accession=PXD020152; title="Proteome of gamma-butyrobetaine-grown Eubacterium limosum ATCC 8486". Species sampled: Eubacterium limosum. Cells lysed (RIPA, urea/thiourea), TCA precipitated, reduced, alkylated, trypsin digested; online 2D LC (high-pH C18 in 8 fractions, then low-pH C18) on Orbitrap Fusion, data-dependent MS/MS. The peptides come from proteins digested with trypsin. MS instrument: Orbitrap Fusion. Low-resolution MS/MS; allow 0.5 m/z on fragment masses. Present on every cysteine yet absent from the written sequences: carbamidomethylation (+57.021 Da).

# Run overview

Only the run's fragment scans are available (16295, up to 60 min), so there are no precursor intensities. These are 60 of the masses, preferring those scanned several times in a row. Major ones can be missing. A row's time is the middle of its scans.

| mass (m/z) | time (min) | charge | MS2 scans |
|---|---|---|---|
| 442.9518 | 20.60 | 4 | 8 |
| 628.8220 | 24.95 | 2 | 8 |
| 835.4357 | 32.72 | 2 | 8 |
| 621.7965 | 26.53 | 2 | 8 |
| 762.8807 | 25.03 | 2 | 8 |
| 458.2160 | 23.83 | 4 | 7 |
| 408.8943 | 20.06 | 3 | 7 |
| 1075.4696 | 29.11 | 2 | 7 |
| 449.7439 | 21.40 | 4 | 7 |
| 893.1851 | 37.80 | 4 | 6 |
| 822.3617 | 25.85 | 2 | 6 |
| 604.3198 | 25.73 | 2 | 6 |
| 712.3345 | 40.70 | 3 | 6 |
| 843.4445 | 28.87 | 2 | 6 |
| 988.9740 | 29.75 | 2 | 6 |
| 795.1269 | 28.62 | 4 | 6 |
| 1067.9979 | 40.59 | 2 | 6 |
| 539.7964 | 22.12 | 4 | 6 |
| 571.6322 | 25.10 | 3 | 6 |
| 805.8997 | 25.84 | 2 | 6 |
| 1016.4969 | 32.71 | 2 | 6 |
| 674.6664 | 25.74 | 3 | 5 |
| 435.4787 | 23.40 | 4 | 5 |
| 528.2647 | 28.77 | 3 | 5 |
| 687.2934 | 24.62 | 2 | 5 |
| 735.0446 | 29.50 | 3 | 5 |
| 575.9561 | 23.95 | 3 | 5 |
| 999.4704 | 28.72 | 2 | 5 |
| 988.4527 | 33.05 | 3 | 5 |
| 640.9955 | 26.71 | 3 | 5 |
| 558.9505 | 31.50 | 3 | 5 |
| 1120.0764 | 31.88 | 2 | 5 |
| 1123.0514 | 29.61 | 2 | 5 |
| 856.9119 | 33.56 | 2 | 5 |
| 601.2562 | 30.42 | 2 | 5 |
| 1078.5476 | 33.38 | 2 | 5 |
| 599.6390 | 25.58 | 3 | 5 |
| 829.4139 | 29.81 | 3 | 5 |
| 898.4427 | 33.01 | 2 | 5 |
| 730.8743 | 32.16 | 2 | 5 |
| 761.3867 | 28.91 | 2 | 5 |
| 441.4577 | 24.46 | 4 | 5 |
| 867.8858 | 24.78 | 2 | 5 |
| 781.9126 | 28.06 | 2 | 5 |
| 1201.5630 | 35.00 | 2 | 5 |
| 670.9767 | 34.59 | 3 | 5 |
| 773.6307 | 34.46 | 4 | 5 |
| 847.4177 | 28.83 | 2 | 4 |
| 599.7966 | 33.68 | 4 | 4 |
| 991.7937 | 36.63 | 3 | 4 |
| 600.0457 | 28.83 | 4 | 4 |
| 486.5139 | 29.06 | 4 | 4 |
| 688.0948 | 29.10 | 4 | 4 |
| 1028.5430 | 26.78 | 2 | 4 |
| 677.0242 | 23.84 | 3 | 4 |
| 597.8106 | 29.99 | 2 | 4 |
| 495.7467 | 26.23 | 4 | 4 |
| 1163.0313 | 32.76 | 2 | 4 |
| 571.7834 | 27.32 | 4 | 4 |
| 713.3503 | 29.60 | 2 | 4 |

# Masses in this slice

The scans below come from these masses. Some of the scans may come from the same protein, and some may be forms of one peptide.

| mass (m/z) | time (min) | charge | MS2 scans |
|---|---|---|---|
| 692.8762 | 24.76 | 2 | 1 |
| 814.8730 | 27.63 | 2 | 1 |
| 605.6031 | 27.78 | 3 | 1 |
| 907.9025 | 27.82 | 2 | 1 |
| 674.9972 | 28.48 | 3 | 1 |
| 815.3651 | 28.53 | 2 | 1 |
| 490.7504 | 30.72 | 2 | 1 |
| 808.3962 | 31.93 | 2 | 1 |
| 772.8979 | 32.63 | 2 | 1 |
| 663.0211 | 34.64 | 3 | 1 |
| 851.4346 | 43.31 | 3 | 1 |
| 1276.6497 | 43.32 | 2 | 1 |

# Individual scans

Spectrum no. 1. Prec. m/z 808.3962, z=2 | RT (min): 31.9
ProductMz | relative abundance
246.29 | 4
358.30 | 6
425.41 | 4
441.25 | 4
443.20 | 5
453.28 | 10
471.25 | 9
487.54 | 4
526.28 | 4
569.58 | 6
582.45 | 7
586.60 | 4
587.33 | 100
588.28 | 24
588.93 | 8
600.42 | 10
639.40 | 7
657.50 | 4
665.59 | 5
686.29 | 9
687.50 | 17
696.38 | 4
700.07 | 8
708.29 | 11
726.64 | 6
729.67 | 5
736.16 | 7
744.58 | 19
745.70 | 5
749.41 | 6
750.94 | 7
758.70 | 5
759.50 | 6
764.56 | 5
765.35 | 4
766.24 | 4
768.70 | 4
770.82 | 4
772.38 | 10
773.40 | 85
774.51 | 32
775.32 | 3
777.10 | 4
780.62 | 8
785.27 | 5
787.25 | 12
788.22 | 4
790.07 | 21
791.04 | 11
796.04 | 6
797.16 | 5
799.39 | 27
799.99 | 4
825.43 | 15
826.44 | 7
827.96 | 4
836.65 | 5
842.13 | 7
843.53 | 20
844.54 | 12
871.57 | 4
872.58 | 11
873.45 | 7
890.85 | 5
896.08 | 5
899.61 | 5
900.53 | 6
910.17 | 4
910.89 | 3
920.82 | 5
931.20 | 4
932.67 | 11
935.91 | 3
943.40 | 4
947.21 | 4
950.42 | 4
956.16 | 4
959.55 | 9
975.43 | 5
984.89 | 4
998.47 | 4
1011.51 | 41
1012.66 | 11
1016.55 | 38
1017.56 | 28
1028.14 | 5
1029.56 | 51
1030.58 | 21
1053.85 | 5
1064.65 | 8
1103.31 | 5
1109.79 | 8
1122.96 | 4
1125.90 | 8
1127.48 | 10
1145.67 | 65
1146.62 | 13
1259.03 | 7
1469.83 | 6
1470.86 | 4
Annotated peaks: y2 +VK 246.29, y5 +PED 587.33, y6 +W 773.40, y7 +V 872.58, y8 +S 959.55, y9 +G 1016.55, y10 +E 1145.67, b3 +EDL 358.30, b4 +I 471.25, b5 +E 600.42, b6 +G 657.50, b8 +SV 843.53, b9 +W 1029.56, b4-H2O 453.28, b5-H2O 582.45, b6-H2O 639.40, b8-H2O 825.43, b9-H2O 1011.51, parent-H2O++ 799.39, y5 isotope 588.28, y6 isotope 774.51, b8-H2O isotope 826.44, b8 isotope 844.54, y7 isotope 873.45, b9-H2O isotope 1012.66, y9 isotope 1017.56, b9 isotope 1030.58, y10 isotope 1146.62
Shortlist:
  EDLIEGSVWPEDVK: near certain, 99%
From: CoA transferase (B2M23_10465, A0AAC9QUI0)

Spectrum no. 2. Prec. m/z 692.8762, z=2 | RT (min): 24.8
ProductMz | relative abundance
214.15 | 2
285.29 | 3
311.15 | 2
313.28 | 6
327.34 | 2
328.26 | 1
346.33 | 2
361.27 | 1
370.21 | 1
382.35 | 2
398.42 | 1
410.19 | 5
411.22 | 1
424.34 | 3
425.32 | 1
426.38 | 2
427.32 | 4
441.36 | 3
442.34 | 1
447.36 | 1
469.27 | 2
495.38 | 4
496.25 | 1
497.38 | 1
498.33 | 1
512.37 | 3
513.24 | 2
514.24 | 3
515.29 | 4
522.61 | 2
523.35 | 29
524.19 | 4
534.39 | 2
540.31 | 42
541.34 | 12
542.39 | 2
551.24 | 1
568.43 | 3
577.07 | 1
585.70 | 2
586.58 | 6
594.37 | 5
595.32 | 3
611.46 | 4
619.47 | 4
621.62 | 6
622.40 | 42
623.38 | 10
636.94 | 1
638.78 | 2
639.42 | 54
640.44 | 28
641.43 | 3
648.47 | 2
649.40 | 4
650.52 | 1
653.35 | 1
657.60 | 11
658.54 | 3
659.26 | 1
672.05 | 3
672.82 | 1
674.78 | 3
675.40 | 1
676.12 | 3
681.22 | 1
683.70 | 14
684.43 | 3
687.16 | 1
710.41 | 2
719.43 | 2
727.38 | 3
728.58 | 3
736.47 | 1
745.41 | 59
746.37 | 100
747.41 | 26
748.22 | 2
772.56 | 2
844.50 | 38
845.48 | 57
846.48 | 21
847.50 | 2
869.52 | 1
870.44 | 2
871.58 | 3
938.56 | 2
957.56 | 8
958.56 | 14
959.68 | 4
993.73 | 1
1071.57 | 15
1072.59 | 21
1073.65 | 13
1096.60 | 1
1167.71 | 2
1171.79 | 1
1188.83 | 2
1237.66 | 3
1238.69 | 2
Annotated peaks: none made
Shortlist: none found

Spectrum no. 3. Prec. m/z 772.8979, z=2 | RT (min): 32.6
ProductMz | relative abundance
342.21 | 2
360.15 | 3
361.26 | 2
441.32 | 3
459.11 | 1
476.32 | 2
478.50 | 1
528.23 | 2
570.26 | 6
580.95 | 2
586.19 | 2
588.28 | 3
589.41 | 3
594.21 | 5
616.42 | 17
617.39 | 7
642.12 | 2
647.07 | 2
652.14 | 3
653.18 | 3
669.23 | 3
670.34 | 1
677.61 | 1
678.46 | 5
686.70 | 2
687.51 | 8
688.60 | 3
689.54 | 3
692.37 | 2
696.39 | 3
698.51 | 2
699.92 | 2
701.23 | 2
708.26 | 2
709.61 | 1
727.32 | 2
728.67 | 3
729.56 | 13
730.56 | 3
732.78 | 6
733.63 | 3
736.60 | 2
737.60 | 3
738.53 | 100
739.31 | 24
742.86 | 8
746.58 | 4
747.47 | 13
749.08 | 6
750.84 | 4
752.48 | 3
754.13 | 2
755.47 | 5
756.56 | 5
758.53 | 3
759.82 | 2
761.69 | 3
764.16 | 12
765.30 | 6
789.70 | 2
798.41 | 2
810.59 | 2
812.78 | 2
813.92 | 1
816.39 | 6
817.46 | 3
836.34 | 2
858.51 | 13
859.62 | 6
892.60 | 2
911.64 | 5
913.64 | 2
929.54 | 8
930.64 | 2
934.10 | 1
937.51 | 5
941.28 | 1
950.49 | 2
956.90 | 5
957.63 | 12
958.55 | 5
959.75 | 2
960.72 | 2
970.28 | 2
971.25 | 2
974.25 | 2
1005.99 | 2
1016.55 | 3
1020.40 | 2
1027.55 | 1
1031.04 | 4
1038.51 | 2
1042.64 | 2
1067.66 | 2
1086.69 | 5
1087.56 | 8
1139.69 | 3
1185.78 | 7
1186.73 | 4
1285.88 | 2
Annotated peaks: y6 616.42, y7 +L 729.56, y8 +E 858.51, y9 +V 957.63, y10 +E 1086.69, y11 +V 1185.78, b5 588.28, b6 +V 687.51, b7 +E 816.39, b8 +L 929.54, b10 +PL 1139.69, b4-H2O 441.32, b5-H2O 570.26, b8-H2O 911.64, parent-H2O++ 764.16, y6 isotope 617.39, b6 isotope 688.60, y7 isotope 730.56, b7 isotope 817.46, y8 isotope 859.62, b8 isotope 930.64, y9 isotope 958.55, y11 isotope 1186.73
Shortlist:
  EMVVEVELPLSDGK: near certain, 99%
From: CoA transferase (B2M23_10465, A0AAC9QUI0)

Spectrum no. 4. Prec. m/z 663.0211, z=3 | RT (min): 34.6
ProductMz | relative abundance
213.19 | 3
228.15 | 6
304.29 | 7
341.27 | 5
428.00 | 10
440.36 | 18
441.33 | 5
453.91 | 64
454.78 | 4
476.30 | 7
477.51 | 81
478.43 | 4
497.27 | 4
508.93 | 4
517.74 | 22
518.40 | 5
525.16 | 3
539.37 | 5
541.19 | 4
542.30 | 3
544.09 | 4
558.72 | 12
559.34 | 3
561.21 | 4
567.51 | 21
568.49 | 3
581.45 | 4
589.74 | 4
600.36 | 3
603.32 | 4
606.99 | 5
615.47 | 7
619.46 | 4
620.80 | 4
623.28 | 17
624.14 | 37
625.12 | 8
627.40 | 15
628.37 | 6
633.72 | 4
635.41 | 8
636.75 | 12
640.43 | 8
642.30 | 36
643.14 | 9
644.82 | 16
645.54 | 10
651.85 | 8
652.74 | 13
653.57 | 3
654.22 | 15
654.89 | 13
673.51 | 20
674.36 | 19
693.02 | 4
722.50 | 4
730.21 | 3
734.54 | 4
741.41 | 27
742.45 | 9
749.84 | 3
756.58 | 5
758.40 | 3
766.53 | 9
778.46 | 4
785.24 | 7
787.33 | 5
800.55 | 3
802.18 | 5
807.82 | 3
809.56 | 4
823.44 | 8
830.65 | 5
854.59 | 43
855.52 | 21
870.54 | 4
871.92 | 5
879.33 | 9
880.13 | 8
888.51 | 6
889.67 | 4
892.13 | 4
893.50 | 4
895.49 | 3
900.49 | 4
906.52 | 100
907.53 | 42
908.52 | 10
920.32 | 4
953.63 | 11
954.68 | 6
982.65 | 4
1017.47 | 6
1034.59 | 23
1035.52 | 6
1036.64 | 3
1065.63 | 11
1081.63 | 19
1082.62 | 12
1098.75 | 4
Annotated peaks: y4 476.30, y5 +F 623.28, y8 +PSV 906.52, y8++ 453.91, y9 +Q 1034.59, y9++ 517.74, y10++ +V 567.51, y11++ +I 624.14, y12++ +V 673.51, y14++ +GL 758.40, y16++ +IE 879.33, b6 642.30, b7 +V 741.41, b8 +I 854.59, b9 +V 953.63, b9++ 477.51, b10 +Q 1081.63, b6 isotope 643.14, b7 isotope 742.45, b8 isotope 855.52, y8 isotope 907.53, b9 isotope 954.68, y9 isotope 1035.52, b10 isotope 1082.62
Shortlist:
  TQIEGLVIVQPSVFGDER: near certain, 99%
From: dTDP-4-dehydrorhamnose 3,5-epimerase (B2M23_07225, A0AAC9QTB6)

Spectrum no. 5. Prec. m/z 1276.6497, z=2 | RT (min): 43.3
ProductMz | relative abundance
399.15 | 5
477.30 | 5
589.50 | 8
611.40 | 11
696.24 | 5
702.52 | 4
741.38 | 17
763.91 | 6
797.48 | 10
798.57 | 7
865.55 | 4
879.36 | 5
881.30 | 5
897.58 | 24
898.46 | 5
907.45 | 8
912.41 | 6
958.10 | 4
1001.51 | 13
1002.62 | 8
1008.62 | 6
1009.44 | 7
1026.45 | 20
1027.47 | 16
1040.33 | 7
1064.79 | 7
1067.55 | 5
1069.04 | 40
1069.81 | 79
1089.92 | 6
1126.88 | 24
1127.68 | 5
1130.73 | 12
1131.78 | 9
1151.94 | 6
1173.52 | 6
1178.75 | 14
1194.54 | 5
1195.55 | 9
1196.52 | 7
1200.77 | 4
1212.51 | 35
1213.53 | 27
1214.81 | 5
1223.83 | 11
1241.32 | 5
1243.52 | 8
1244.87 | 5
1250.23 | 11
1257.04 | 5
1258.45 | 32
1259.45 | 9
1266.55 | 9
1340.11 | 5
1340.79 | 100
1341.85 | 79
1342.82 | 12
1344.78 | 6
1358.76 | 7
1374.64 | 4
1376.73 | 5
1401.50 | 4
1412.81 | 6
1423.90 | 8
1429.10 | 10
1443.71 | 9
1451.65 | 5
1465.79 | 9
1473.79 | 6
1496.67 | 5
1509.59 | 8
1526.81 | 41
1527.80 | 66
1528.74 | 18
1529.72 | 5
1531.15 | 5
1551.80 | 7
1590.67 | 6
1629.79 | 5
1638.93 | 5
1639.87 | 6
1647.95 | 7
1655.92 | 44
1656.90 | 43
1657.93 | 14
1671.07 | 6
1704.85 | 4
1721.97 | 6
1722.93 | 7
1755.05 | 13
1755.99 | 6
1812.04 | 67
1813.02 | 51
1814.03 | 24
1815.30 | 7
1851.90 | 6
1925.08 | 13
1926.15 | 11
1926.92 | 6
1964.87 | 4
Annotated peaks: y5 589.50, y6 +L 702.52, y9 +GLE 1001.51, y10 +E 1130.73, y12 +PI 1340.79, y13 +W 1526.81, y13++ 763.91, y14 +E 1655.92, y15 +V 1755.05, y16 +G 1812.04, y17 +I 1925.08, y19++ +PD 1069.04, y20++ +D 1126.88, b6 741.38, b9 +GVE 1026.45, b10 +W 1212.51, b13 +PIE 1551.80, b15 +GL 1721.97, y14-NH3 1638.93, b3-NH3 399.15, b8-H2O 879.36, b9-NH3 1009.44, b10-H2O 1194.54, b10-NH3 1195.55, b14-H2O 1590.67, b15-NH3 1704.85, b8 or y16-H2O++ 897.58, y9 isotope 1002.62, b9 isotope 1027.47, y10 isotope 1131.78, b10-NH3 isotope 1196.52, b10 isotope 1213.53, y12 isotope 1341.85, y14-NH3 isotope 1639.87, y14 isotope 1656.90, b15 isotope 1722.93, y15 isotope 1755.99, y16 isotope 1813.02, y17 isotope 1926.15
Shortlist:
  WNDPDIGVEWPIEGLELLLSEK: near certain, 99%
From: dTDP-4-dehydrorhamnose 3,5-epimerase (B2M23_07225, A0AAC9QTB6)

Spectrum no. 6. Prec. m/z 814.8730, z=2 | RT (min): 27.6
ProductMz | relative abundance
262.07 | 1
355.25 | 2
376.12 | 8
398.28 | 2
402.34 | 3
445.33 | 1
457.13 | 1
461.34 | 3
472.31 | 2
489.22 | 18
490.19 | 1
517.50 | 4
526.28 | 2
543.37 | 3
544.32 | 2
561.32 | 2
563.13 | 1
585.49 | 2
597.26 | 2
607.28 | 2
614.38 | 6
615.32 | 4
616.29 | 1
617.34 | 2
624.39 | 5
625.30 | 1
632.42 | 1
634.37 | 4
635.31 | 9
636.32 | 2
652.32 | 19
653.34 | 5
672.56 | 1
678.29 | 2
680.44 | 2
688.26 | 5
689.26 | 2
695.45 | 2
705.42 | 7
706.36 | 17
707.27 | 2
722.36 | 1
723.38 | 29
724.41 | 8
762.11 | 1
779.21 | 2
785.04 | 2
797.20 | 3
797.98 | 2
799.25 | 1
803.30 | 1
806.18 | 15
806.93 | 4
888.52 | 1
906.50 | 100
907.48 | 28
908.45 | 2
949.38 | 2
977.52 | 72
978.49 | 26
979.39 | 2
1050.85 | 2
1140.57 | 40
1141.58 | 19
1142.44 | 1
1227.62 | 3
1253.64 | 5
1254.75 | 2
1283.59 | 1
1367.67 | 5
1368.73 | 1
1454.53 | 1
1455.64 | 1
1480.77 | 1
Annotated peaks: y4 402.34, y5 +D 517.50, y8 +PEY 906.50, y9 +A 977.52, y10 +Y 1140.57, y11 +L 1253.64, y12 +N 1367.67, b3 +CTN 376.12, b4 +L 489.22, b5 +Y 652.32, b6 +A 723.38, b10 1227.62, b4-NH3 472.31, b5-H2O 634.37, b5-NH3 635.31, b6-H2O 705.42, b6-NH3 706.36, a4 461.34, a5 624.39, a6 695.45, parent-H2O++ 806.18, b4 isotope 490.19, b5-NH3 isotope 636.32, b5 isotope 653.34, b6-NH3 isotope 707.27, b6 isotope 724.41, y8 isotope 907.48, y9 isotope 978.49, y10 isotope 1141.58, y11 isotope 1254.75, y12 isotope 1368.73
Shortlist:
  CTNLYAPEYDGGIR: near certain, 99%
From: dTDP-4-dehydrorhamnose 3,5-epimerase (B2M23_07225, A0AAC9QTB6)

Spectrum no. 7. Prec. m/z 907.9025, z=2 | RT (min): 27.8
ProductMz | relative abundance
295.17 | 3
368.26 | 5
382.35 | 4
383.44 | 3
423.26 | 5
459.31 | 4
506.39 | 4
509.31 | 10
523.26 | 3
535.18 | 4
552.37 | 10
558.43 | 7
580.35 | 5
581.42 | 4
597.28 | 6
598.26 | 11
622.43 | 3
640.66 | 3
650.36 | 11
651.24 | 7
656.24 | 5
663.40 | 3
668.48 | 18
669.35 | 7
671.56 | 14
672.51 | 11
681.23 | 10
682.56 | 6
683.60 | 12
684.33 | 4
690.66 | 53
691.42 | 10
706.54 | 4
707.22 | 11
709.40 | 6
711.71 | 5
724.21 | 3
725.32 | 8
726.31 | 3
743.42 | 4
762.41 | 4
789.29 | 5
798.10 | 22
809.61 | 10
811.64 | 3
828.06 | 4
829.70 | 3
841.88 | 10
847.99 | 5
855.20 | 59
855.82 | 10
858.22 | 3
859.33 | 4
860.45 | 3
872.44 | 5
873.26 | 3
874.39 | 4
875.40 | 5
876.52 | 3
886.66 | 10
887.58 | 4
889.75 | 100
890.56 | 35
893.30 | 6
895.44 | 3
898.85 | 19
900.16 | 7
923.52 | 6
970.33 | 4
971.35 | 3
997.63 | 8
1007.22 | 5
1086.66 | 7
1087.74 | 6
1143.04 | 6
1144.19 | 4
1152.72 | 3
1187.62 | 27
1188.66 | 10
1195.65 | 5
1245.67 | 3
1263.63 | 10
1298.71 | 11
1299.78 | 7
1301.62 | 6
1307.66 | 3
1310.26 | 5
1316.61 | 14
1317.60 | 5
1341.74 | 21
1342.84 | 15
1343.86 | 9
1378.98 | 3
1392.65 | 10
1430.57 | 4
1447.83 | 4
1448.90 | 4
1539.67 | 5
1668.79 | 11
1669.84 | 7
Annotated peaks: y3 +FEK 423.26, y4 +E 552.37, y5 +E 681.23, y6 +K 809.61, y7 +N 923.52, y8 +Y 1086.66, y9 +T 1187.62, y10 +E 1316.61, y11 +M 1447.83, y12++ +F 798.10, b3 +GYF 368.26, b10 1263.63, b11 +E 1392.65, b12 +F 1539.67, b13 +E 1668.79, y5-H2O 663.40, y10-H2O 1298.71, b7-H2O 874.39, b10-H2O 1245.67, parent-H2O++ 898.85, y8 isotope 1087.74, y9 isotope 1188.66, y10-H2O isotope 1299.78, y10 isotope 1317.60, y11 isotope 1448.90, b13 isotope 1669.84
Shortlist:
  GYFMETYNKEEFEK: near certain, 99%
From: dTDP-4-dehydrorhamnose 3,5-epimerase (B2M23_07225, A0AAC9QTB6)

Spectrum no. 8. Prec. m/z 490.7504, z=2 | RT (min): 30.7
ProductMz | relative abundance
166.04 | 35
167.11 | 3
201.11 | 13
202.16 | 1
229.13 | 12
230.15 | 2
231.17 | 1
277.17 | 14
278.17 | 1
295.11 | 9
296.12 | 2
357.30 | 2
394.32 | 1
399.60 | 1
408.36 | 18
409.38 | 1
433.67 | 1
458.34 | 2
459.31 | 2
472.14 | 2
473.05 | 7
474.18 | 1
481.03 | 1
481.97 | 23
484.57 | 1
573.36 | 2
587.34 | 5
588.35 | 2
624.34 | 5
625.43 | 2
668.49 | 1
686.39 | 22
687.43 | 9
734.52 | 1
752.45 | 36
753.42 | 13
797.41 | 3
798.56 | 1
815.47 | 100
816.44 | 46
Annotated peaks: y1 +F 166.04, y2 +E 295.11, y5 +DTL 624.34, y6 +K 752.45, b2 +DI 229.13, b3 +K 357.30, b4 +D 472.14, b5 +T 573.36, b6 +L 686.39, b7 +E 815.47, y2-H2O 277.17, b7-H2O 797.41, a2 201.11, y3 or b7++ 408.36, parent-H2O++ 481.97, y5 isotope 625.43, b6 isotope 687.43, y6 isotope 753.42, b7-H2O isotope 798.56, b7 isotope 816.44
Shortlist:
  DIKDTLEF: near certain, 99%
From: dTDP-4-dehydrorhamnose 3,5-epimerase (B2M23_07225, A0AAC9QTB6)

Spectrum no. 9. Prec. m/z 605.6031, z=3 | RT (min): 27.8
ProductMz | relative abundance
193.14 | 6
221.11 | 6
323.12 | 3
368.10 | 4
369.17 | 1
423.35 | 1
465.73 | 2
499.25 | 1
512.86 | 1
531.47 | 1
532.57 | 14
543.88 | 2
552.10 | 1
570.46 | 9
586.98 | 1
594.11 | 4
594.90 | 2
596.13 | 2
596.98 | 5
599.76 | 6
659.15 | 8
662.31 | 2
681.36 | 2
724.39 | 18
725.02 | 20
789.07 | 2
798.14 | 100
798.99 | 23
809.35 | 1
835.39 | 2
Annotated peaks: y9++ 594.11, y10++ +E 659.15, y11++ +M 724.39, y12++ +F 798.14, y12+++ 532.57, b2 +GY 221.11, b3 +F 368.10, b4 +M 499.25, a2 193.14, parent-H2O+++ 599.76, b3 isotope 369.17
Shortlist:
  GYFMETYNKEEFEK: near certain, 99%
From: dTDP-4-dehydrorhamnose 3,5-epimerase (B2M23_07225, A0AAC9QTB6)

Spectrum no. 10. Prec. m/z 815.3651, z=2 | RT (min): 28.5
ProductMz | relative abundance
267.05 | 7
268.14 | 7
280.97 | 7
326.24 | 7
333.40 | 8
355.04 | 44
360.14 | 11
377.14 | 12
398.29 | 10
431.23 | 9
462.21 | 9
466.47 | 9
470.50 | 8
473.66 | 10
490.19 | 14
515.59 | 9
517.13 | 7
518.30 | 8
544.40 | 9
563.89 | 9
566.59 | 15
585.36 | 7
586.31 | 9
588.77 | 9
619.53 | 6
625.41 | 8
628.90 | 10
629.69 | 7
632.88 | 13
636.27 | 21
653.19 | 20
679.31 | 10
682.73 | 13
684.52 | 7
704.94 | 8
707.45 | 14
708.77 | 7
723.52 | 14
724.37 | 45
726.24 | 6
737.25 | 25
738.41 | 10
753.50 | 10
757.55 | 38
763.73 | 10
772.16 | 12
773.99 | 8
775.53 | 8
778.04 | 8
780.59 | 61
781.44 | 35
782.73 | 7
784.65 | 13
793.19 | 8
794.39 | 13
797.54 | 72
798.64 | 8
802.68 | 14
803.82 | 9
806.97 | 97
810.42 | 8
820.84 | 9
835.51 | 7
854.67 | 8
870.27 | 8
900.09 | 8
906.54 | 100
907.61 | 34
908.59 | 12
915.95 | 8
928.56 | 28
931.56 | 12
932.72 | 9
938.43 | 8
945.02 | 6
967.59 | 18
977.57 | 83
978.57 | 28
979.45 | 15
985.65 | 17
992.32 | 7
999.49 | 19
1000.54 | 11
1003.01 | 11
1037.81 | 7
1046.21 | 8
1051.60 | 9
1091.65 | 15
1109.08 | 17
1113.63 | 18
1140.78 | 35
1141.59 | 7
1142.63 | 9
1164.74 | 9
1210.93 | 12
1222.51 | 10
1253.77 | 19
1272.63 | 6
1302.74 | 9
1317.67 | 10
Against scan 6, this peptide measures about 0.98 Da heavier. Recurring here: that scan's y8, y9, y10 and y11.
Annotated peaks: y8 906.54, y9 +A 977.57, y10 +Y 1140.78, y11 +L 1253.77, b3 +CTN[Deamidated] 377.14, b4 +L 490.19, b5 +Y 653.19, b6 +A 724.37, b9 +PEY 1113.63, b3-NH3 360.14, b5-NH3 636.27, b6-NH3 707.45, a4 462.21, a5 625.41, y8 isotope 907.61, y9 isotope 978.57, y10 isotope 1141.59
Shortlist:
  CTN[Deamidated]LYAPEYDGGIR: likely, 70%
From: dTDP-4-dehydrorhamnose 3,5-epimerase (B2M23_07225, A0AAC9QTB6), if the peptide is right

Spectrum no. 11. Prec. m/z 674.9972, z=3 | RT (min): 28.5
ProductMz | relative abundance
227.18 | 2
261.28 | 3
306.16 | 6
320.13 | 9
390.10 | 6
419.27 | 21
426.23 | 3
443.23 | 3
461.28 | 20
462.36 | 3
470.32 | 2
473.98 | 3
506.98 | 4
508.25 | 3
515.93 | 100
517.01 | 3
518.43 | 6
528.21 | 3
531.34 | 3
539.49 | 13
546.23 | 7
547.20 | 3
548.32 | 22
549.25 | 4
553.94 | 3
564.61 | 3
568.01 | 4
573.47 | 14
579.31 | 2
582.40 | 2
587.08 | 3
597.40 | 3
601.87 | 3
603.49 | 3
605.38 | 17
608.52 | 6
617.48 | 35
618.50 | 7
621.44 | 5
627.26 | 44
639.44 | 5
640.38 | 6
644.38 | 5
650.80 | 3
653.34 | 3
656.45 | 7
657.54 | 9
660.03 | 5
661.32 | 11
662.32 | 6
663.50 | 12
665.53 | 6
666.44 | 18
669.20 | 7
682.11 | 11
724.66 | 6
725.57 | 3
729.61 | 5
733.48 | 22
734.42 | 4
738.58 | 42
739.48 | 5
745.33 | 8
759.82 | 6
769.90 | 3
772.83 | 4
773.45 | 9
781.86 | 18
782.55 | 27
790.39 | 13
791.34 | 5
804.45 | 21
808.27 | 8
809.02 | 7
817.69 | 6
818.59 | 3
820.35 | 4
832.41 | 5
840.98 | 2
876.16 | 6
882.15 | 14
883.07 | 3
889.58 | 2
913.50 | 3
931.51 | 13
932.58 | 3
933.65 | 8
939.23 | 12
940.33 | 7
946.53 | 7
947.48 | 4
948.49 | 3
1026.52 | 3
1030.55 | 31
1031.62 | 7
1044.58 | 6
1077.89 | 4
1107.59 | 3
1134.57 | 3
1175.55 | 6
Annotated peaks: y2 +NK 261.28, y4 +AE 461.28, y5 +S 548.32, y6 +L 661.32, y7 +E 790.39, y8 +V 889.58, y9 +G 946.53, b8 820.35, b10++ +WA 539.49, b11 +G 1134.57, b12++ +V 617.48, b13++ +E 682.11, b14++ +L 738.58, b15++ +S 781.86, b17++ +AE 882.15, b18++ or y18-H2O++ 939.23, y4 isotope 462.36, y5 isotope 549.25, y6 isotope 662.32, y7 isotope 791.34, y9 isotope 947.48
Shortlist:
  KGSPTYGEWAGVELSAENK: near certain, 99%
From: dTDP-4-dehydrorhamnose 3,5-epimerase (B2M23_07225, A0AAC9QTB6)

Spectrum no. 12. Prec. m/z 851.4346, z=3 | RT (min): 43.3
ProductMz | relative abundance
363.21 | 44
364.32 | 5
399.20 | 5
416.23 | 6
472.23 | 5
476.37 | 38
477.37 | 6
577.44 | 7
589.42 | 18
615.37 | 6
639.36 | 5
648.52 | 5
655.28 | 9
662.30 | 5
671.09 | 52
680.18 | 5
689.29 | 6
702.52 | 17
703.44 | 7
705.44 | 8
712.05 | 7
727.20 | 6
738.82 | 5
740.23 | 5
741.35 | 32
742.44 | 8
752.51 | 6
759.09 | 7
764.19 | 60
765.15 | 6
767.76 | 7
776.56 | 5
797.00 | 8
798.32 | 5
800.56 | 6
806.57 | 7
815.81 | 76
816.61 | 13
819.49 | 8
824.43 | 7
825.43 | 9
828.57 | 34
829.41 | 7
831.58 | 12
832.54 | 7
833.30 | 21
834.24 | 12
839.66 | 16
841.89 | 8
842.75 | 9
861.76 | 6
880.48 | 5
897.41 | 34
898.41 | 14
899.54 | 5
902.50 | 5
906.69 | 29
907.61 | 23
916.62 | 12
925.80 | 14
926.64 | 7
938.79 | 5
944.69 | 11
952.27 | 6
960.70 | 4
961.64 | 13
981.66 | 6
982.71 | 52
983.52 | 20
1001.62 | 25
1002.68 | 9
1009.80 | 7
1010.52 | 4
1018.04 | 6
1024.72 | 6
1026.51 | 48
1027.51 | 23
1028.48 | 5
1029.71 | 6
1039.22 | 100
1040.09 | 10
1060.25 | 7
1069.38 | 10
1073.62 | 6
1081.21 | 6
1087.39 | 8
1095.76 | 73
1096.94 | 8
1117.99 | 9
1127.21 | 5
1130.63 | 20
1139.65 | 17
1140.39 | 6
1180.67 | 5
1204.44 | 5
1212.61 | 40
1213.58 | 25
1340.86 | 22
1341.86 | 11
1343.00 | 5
The same neutral mass as scan 5, in a different charge state and at about the same time. Recurring here: scan 5's b10, y5, y6, y9, y10, y12, y13++ and y19++.
Annotated peaks: y3 +SEK 363.21, y4 +L 476.37, y5 +L 589.42, y6 +L 702.52, y7 +E 831.58, y8 +L 944.69, y9 +G 1001.62, y10 +E 1130.63, y12 +PI 1340.86, y12++ 671.09, y13++ +W 764.19, y14++ +E 828.57, y16++ +GV 906.69, y19++ +PDI 1069.38, b3 +WND 416.23, b6 +PDI 741.35, b7 +G 798.32, b8 +V 897.41, b9 +E 1026.51, b10 +W 1212.61, b11++ +P 655.28, b13++ +IE 776.56, b17++ 982.71, b18++ +L 1039.22, b19++ +L 1095.76, y14-H2O++ 819.49, b3-NH3 399.20, b8-NH3 880.48, y3 isotope 364.32, y4 isotope 477.37, y6 isotope 703.44, b6 isotope 742.44, y7 isotope 832.54, b8 isotope 898.41, y9 isotope 1002.68, b9 isotope 1027.51, b10 isotope 1213.58, y12 isotope 1341.86
Shortlist:
  WNDPDIGVEWPIEGLELLLSEK: near certain, 99%
From: dTDP-4-dehydrorhamnose 3,5-epimerase (B2M23_07225, A0AAC9QTB6)

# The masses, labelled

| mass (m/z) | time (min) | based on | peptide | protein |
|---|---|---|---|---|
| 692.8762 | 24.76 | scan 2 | not assigned | - |
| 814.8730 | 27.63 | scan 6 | CTNLYAPEYDGGIR | dTDP-4-dehydrorhamnose 3,5-epimerase (A0AAC9QTB6) |
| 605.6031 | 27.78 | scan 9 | GYFMETYNKEEFEK | dTDP-4-dehydrorhamnose 3,5-epimerase (A0AAC9QTB6) |
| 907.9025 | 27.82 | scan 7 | GYFMETYNKEEFEK | dTDP-4-dehydrorhamnose 3,5-epimerase (A0AAC9QTB6) |
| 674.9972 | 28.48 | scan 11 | KGSPTYGEWAGVELSAENK | dTDP-4-dehydrorhamnose 3,5-epimerase (A0AAC9QTB6) |
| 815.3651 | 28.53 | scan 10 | CTN[Deamidated]LYAPEYDGGIR (uncertain) | dTDP-4-dehydrorhamnose 3,5-epimerase (A0AAC9QTB6), if the peptide is right |
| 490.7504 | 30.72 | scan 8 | DIKDTLEF | dTDP-4-dehydrorhamnose 3,5-epimerase (A0AAC9QTB6) |
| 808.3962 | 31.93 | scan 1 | EDLIEGSVWPEDVK | CoA transferase (A0AAC9QUI0) |
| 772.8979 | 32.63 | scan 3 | EMVVEVELPLSDGK | CoA transferase (A0AAC9QUI0) |
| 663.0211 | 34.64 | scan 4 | TQIEGLVIVQPSVFGDER | dTDP-4-dehydrorhamnose 3,5-epimerase (A0AAC9QTB6) |
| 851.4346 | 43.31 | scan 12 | WNDPDIGVEWPIEGLELLLSEK | dTDP-4-dehydrorhamnose 3,5-epimerase (A0AAC9QTB6) |
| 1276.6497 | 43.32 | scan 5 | WNDPDIGVEWPIEGLELLLSEK | dTDP-4-dehydrorhamnose 3,5-epimerase (A0AAC9QTB6) |

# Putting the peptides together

- Scans 1 and 3: 2 peptides of CoA transferase (B2M23_10465, A0AAC9QUI0). These scans cover residues 275-288 and 337-350 of its 399 residues.
- Scans 4, 5, 6, 7, 8, 9, 11 and 12: 6 peptides of dTDP-4-dehydrorhamnose 3,5-epimerase (B2M23_07225, A0AAC9QTB6). These scans cover residues 9-40, 91-109, 135-170 and 179-186 of its 186 residues. Scan 10 may belong here too.